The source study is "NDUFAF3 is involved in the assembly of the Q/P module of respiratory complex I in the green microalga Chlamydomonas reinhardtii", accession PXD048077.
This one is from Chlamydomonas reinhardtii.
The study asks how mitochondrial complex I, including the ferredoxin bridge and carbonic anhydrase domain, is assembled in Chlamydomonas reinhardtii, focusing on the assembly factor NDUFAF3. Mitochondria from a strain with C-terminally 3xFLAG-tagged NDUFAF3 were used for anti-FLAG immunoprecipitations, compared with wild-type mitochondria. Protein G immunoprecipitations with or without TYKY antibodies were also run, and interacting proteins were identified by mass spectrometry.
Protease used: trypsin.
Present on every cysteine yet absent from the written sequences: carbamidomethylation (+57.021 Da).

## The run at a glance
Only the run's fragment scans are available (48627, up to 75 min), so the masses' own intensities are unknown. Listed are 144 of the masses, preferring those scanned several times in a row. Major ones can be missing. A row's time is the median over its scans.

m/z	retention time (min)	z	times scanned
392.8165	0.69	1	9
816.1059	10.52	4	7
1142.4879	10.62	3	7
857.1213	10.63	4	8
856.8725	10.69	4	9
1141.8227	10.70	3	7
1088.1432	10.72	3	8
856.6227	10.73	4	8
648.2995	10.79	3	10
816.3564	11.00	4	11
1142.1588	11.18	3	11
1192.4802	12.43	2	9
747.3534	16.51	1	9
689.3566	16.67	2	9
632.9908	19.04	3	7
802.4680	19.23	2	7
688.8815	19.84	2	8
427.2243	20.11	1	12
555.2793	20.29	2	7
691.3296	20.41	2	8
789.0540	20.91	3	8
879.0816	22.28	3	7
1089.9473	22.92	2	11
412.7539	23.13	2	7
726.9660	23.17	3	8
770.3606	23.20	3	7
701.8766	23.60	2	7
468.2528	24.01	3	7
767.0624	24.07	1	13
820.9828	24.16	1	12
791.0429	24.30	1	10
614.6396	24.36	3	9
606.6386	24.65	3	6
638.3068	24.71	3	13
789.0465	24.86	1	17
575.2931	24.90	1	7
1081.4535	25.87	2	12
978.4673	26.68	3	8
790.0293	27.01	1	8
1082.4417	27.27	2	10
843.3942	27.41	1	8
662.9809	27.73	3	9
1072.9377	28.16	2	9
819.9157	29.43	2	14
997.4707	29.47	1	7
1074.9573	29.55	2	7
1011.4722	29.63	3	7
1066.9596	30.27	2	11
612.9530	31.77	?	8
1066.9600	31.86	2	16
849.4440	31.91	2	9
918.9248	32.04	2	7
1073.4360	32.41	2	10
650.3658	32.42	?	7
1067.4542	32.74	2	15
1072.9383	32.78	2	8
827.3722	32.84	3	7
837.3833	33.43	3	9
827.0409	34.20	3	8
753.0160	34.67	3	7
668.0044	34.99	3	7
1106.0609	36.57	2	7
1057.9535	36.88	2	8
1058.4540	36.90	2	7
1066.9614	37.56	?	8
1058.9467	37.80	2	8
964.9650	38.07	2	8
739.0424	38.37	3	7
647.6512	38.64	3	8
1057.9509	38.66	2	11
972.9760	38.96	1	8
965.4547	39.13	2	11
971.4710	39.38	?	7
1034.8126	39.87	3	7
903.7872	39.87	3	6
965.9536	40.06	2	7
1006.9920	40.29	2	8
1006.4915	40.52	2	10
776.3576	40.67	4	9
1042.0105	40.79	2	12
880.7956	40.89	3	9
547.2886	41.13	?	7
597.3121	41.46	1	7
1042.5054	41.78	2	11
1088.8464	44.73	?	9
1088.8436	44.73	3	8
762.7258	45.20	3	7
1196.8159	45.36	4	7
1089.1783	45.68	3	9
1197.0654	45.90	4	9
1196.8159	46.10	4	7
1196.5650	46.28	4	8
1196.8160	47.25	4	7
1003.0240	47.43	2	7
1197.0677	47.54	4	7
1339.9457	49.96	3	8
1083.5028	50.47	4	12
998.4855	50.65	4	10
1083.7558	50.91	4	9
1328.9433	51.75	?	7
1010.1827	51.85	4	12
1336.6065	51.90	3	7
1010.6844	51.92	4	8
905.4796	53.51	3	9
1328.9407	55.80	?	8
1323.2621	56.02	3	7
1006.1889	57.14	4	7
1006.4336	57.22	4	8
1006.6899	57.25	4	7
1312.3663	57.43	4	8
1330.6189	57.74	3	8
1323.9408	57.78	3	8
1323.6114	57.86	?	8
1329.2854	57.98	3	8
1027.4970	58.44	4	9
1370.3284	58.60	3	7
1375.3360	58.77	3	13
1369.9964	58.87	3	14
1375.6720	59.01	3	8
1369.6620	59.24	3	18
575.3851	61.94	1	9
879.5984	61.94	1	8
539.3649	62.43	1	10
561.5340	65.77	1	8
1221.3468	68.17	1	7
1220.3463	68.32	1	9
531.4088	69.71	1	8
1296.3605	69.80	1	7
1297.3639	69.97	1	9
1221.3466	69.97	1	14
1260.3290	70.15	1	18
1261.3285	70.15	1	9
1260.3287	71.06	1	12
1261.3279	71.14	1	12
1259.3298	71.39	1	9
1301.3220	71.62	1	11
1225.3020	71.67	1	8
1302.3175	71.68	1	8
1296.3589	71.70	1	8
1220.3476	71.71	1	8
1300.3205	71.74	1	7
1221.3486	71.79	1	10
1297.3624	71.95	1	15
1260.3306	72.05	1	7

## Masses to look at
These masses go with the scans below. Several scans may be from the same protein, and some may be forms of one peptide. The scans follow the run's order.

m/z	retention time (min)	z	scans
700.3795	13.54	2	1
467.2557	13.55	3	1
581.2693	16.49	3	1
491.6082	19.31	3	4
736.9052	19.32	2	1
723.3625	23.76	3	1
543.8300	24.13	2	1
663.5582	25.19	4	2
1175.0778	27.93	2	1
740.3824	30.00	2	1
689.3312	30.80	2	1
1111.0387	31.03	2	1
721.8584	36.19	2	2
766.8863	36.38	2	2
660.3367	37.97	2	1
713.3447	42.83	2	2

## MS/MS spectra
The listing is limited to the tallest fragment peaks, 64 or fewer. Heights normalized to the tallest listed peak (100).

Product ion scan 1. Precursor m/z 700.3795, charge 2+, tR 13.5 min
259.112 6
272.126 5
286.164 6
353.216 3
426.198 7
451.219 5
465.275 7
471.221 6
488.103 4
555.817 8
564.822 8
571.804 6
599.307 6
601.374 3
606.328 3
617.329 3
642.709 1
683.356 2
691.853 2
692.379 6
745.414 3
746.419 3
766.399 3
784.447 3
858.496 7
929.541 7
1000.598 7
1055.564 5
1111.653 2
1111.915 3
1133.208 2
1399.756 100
Best match: AAEQAALKEAQAAK (highly likely, 90%)
Protein: Uncharacterized protein (CHLRE_05g244050v5, A0A2K3DS99)
Ion assignments:
272.126  b3
465.275  y9(2+)
471.221  b5
555.817  y11-H2O(2+)
564.822  y11(2+)
599.307  y6-H2O
617.329  y6
745.414  y7
766.399  b8-NH3
858.496  y8
929.541  y9
1000.598  y10
1399.756  parent

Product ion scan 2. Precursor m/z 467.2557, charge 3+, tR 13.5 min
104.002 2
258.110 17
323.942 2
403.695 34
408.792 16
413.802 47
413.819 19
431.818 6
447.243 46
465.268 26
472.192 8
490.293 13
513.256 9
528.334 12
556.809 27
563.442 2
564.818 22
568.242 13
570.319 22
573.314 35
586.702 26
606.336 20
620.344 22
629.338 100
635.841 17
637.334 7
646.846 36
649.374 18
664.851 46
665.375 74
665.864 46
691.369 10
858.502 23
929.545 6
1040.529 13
Same neutral mass as scan 1, at another charge and at about the same time. Shared peaks include scan 1's y8, y9, y9(2+) and y11(2+).
Best match: AAEQAALKEAQAAK (highly likely, 90%)
Protein: Uncharacterized protein (CHLRE_05g244050v5, A0A2K3DS99)
Ion assignments:
465.268  y9(2+)
564.818  y11(2+)
620.344  y12-H2O(2+)
629.338  y12(2+)
637.334  b7-H2O
664.851  y13(2+)
858.502  y8
929.545  y9

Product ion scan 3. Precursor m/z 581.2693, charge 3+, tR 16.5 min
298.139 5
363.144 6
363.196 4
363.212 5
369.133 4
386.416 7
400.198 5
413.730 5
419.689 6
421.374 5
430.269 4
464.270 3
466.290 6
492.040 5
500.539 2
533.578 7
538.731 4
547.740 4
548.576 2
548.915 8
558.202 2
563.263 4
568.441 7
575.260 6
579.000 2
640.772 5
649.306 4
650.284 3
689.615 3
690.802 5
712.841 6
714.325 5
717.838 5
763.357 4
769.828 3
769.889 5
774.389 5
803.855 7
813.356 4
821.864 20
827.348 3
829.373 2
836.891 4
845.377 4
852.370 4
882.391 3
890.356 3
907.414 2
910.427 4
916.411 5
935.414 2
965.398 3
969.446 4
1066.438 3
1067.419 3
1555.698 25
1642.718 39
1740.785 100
Best match: VSEEDSKGFDADVSTR (almost certain, 99%)
Protein: Mg-protoporphyrin IX chelatase (CHLRE_05g242000v5, A8I531)
Ion assignments:
298.139  b3-H2O
363.196  y3
538.731  b10-H2O(2+)
547.740  b10(2+)
575.260  parent-H2O(3+)
640.772  b12(2+)
649.306  y12(2+)
763.357  y7
769.828  y14-NH3(2+)
813.356  y15-NH3(2+)
821.864  y15(2+)
910.427  y8
1555.698  y14
1642.718  y15

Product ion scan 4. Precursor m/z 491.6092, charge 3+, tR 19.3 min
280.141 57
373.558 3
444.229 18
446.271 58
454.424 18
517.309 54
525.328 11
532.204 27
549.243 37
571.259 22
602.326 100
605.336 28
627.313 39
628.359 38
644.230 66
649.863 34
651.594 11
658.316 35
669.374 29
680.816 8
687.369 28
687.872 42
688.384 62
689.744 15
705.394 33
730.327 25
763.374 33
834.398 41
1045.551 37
Best match: VGLTGPKDTSASLAR (almost certain, 99%)
Protein: KOW domain-containing protein (CHLRE_07g330450v5, A0A2K3DJU3)
Ion assignments:
446.271  y4
517.309  y5
602.326  y12(2+)
605.336  b13-H2O(2+)
649.863  b14(2+)
687.369  y14(2+)
687.872  y14(2+)+i
705.394  y7
1045.551  y10

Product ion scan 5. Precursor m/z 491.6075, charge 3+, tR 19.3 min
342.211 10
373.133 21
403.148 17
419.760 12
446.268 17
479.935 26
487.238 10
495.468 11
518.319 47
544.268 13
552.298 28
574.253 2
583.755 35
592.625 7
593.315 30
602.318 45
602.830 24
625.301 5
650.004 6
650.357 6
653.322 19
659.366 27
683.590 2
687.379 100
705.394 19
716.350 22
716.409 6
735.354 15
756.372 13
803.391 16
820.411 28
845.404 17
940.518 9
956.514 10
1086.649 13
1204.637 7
Same precursor as scan 4 and at about the same time. Recurring here: scan 4's y4, y7, y12(2+) and y14(2+).
Best match: VGLTGPKDTSASLAR (highly likely, 90%)
Protein: KOW domain-containing protein (CHLRE_07g330450v5, A0A2K3DJU3)
Ion assignments:
342.211  y3-NH3
446.268  y4
593.315  y12-H2O(2+)
602.318  y12(2+)
650.357  y13-NH3(2+)
687.379  y14(2+)
705.394  y7
803.391  y8-NH3
820.411  y8
956.514  b10

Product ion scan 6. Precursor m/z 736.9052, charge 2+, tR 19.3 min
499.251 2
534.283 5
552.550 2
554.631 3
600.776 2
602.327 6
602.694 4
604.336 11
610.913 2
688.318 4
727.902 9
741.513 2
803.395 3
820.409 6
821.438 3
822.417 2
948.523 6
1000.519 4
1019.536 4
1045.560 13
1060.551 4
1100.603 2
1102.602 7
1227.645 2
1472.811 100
Best match: VGLTGPKDTSASLAR (almost certain, 99%)
Protein: KOW domain-containing protein (CHLRE_07g330450v5, A0A2K3DJU3)
Ion assignments:
602.327  y12(2+)
604.336  y6
727.902  parent-H2O(2+)
803.395  y8-NH3
820.409  y8
948.523  y9
1045.560  y10
1102.602  y11
1227.645  b13
1472.811  parent

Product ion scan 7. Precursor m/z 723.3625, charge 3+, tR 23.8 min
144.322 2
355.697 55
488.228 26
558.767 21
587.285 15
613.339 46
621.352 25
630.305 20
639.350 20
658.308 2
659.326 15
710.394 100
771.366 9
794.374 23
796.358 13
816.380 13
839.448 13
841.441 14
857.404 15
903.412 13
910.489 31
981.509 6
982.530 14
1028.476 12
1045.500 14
Best match: ATGTGGAAASASAAAAAAEPPGGGVRA (highly likely, 90%)
Protein: KOW domain-containing protein (CHLRE_07g330450v5, A0A2K3DJU3)
Ion assignments:
355.697  y8(2+)
587.285  b8
613.339  y7
658.308  b9
710.394  y8
816.380  b11
839.448  y9
903.412  b12
910.489  y10
981.509  y11
1045.500  b14

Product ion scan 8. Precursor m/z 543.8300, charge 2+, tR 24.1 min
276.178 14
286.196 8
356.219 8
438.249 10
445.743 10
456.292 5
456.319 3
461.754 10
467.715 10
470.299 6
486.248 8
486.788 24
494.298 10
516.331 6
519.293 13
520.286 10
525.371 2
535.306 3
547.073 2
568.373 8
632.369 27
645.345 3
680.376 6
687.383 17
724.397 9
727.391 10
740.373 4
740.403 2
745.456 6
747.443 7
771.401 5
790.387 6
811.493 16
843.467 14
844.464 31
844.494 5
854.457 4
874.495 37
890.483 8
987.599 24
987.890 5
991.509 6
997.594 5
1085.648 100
Best match: VLEIIKDTR (highly likely, 95%)
Protein: KOW domain-containing protein (CHLRE_07g330450v5, A0A2K3DJU3)
Ion assignments:
356.219  int(LEI)
470.299  int(IIKD)
494.298  y8(2+)
519.293  y4
535.306  parent-NH3(2+)
568.373  b5
632.369  y5
745.456  y6
811.493  b7
874.495  y7
987.599  y8

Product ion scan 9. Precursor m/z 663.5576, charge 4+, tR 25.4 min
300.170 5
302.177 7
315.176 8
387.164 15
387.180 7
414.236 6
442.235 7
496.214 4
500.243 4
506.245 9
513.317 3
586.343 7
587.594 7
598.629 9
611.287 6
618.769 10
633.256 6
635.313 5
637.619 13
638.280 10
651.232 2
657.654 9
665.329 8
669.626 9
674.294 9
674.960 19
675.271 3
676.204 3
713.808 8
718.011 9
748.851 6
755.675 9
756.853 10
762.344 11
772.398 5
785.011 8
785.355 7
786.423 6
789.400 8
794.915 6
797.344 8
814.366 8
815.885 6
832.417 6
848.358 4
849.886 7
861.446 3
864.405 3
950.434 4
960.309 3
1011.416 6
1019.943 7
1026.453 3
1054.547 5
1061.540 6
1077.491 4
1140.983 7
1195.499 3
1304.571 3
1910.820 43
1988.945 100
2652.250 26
Best match: IWAELQPDADPHGRDEEGGASTSGR (highly likely, 90%)
Protein: KOW domain-containing protein (CHLRE_07g330450v5, A0A2K3DJU3)
Ion assignments:
300.170  b2
442.235  int(AELQ)
500.243  b4
611.287  y12(2+)
635.313  y7
637.619  y19(3+)
718.011  y21(3+)
756.853  y15(2+)
814.366  y16(2+)
849.886  y17(2+)
950.434  y10
1011.416  y20-NH3(2+)
1019.943  y20(2+)
1910.820  y19

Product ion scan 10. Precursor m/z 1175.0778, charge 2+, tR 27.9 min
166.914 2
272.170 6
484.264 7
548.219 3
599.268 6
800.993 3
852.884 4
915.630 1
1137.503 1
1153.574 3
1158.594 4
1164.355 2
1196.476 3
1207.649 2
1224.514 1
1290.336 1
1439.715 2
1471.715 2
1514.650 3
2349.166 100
Best match: KVPNPSTADIIATPSEEDPDPR (about even, 60%)
Protein: KOW domain-containing protein (CHLRE_07g330450v5, A0A2K3DJU3), if the peptide is right
Ion assignments:
272.170  y2
599.268  y5
1207.649  b12
1439.715  y13
2349.166  parent

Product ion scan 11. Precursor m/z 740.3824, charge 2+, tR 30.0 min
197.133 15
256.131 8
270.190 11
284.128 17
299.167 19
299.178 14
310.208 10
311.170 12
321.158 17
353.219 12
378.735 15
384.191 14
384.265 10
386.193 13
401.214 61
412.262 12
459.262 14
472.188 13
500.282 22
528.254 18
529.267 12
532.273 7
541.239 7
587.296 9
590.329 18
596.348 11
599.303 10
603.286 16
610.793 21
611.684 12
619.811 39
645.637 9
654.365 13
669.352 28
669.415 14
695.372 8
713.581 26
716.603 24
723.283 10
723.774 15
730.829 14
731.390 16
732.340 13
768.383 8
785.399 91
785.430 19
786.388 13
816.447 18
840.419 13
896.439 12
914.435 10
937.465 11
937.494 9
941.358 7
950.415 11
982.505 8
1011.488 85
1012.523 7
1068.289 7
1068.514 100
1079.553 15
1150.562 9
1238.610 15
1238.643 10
Best match: AAVGLGPEPGMVPER (almost certain, 99%)
Protein: Guanylate kinase 1 (CHLRE_09g394102v5, A0A2K3DEF1)
Ion assignments:
299.167  b4
384.191  y3-NH3
401.214  y3
412.262  b5
500.282  y4
619.811  y12(2+)
669.352  y13(2+)
695.372  b8
731.390  parent-H2O(2+)
768.383  y7-NH3
785.399  y7
896.439  y8-H2O
914.435  y8
1011.488  y9
1068.514  y10
1079.553  b12
1238.610  y12

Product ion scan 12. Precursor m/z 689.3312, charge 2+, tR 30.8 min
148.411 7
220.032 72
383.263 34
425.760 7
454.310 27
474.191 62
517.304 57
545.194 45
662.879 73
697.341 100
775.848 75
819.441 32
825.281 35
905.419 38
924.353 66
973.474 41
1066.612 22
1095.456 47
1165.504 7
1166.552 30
Best match: VLAVAVEDMDCR (highly likely, 90%)
Protein: D-lactate dehydrogenase (cytochrome) (CHLRE_10g434900v5, A0A2K3DA47)
Ion assignments:
383.263  b4
454.310  b5
825.281  y6
924.353  y7
1165.504  y10

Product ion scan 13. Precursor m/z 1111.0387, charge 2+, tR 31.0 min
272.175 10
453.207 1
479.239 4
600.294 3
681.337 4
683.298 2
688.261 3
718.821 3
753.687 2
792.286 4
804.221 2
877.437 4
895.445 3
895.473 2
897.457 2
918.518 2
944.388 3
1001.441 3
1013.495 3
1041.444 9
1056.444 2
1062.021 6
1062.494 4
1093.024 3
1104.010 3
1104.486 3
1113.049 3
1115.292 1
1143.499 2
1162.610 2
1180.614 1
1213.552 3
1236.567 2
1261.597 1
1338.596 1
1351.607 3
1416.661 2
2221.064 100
Best match: VPNPSTADIIATPSEEDPDPR (highly likely, 90%)
Protein: KOW domain-containing protein (CHLRE_07g330450v5, A0A2K3DJU3)
Ion assignments:
272.175  y2
877.437  b9-H2O
895.445  b9
944.388  y8
1041.444  y9
1162.610  b12-H2O
1180.614  b12
2221.064  parent

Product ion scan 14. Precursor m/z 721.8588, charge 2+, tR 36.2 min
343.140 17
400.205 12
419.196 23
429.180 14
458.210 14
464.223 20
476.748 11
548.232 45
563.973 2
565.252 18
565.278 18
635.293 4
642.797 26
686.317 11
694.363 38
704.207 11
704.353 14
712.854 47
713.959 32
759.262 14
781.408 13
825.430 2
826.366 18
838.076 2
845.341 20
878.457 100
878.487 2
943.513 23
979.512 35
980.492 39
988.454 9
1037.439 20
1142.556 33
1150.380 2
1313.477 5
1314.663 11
Best match: QATYTPSAGFPFR (almost certain, 99%)
Protein: KOW domain-containing protein (CHLRE_07g330450v5, A0A2K3DJU3)
Ion assignments:
464.223  b4
548.232  b5-NH3
565.252  b5
694.363  y6
712.854  parent-H2O(2+)
781.408  y7
878.457  y8
979.512  y9
1142.556  y10
1314.663  y12

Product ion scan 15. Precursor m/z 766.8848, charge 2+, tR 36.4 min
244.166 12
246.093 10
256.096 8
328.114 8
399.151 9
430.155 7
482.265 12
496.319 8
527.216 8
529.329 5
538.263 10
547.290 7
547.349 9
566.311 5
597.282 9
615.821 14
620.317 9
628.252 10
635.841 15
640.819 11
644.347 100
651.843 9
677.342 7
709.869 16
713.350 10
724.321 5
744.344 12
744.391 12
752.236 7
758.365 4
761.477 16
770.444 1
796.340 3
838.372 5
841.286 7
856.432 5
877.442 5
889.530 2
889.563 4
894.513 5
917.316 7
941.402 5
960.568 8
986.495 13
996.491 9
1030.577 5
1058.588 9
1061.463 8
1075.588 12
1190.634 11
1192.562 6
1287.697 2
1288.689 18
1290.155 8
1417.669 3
Best match: NMPDDAQTLLSVTK (almost certain, 99%)
Protein: histidine kinase (CHLRE_07g329900v5, A0A2K3DJT8)
Ion assignments:
246.093  b2
328.114  int(PDD)
399.151  int(PDDA)
527.216  int(PDDAQ)
529.329  y5-H2O
547.349  y5
635.841  y12-NH3(2+)
644.347  y12(2+)
709.869  y13(2+)
758.365  parent-NH3(2+)
761.477  y7
889.530  y8
960.568  y9
1058.588  y10-NH3
1075.588  y10
1190.634  y11
1287.697  y12

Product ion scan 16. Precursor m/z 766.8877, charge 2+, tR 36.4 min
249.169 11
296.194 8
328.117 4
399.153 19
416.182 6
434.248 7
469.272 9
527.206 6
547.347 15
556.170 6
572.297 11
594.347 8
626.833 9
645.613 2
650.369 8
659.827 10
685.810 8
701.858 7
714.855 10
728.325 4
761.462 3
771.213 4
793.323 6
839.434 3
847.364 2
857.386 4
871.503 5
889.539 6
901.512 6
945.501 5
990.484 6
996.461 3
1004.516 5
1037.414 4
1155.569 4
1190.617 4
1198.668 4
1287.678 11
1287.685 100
The same precursor as scan 15 and at about the same time. The peaks in common include scan 15's y5, y7, y8, y11 and y12.
Best match: NMPDDAQTLLSVTK (highly likely, 90%)
Protein: histidine kinase (CHLRE_07g329900v5, A0A2K3DJT8)
Ion assignments:
547.347  y5
556.170  b5-NH3
761.462  y7
889.539  y8
1190.617  y11
1287.678  y12

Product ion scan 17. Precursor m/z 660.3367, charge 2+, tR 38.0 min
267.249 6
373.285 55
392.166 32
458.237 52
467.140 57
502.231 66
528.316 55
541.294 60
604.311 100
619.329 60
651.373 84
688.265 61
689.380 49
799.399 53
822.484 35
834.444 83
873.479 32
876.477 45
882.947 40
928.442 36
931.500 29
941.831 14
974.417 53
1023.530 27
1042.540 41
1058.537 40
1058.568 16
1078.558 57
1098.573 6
Best match: none found

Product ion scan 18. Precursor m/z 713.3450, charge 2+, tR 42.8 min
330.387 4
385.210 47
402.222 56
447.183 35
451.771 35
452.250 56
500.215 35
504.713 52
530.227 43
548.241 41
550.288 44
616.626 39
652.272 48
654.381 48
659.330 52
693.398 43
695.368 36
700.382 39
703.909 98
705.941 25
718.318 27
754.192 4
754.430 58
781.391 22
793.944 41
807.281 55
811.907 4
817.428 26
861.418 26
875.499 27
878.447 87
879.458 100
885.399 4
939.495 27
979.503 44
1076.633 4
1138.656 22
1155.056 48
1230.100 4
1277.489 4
Relative to scan 14, the neutral mass is about 17.03 Da lighter. Shared peaks include scan 14's y7, y8 and y9.
Best match: (pyro)-QATYTPSAGFPFR (highly likely, 90%)
Protein: KOW domain-containing protein (CHLRE_07g330450v5, A0A2K3DJU3)
Ion assignments:
447.183  b4
530.227  b5-H2O
548.241  b5
781.391  y7
861.418  y8-NH3
878.447  y8
979.503  y9

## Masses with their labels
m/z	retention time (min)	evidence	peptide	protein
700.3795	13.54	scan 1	AAEQAALKEAQAAK	Uncharacterized protein (A0A2K3DS99)
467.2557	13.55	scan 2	AAEQAALKEAQAAK	Uncharacterized protein (A0A2K3DS99)
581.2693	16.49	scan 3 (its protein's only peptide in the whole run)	VSEEDSKGFDADVSTR	Mg-protoporphyrin IX chelatase (A8I531) (rests on one peptide)
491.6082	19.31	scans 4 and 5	VGLTGPKDTSASLAR	KOW domain-containing protein (A0A2K3DJU3)
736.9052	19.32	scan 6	VGLTGPKDTSASLAR	KOW domain-containing protein (A0A2K3DJU3)
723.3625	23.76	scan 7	ATGTGGAAASASAAAAAAEPPGGGVRA	KOW domain-containing protein (A0A2K3DJU3)
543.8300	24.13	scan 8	VLEIIKDTR	KOW domain-containing protein (A0A2K3DJU3)
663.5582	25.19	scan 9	IWAELQPDADPHGRDEEGGASTSGR	KOW domain-containing protein (A0A2K3DJU3)
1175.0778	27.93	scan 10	KVPNPSTADIIATPSEEDPDPR (uncertain)	KOW domain-containing protein (A0A2K3DJU3), if the peptide is right
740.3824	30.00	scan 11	AAVGLGPEPGMVPER	Guanylate kinase 1 (A0A2K3DEF1)
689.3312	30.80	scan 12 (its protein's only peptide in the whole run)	VLAVAVEDMDCR	D-lactate dehydrogenase (cytochrome) (A0A2K3DA47) (rests on one peptide)
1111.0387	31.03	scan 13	VPNPSTADIIATPSEEDPDPR	KOW domain-containing protein (A0A2K3DJU3)
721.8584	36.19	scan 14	QATYTPSAGFPFR	KOW domain-containing protein (A0A2K3DJU3)
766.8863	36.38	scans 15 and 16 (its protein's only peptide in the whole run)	NMPDDAQTLLSVTK	histidine kinase (A0A2K3DJT8) (rests on one peptide)
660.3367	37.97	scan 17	unlabelled	-
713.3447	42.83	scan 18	(pyro)-QATYTPSAGFPFR	KOW domain-containing protein (A0A2K3DJU3)

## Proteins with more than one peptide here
- Scans 4, 5, 6, 7, 8, 9, 13, 14 and 18: 6 peptides of KOW domain-containing protein (CHLRE_07g330450v5, A0A2K3DJU3). These scans cover residues 40-48, 116-164, 171-195 and 223-249 of its 309 residues. Scan 10 may belong here too.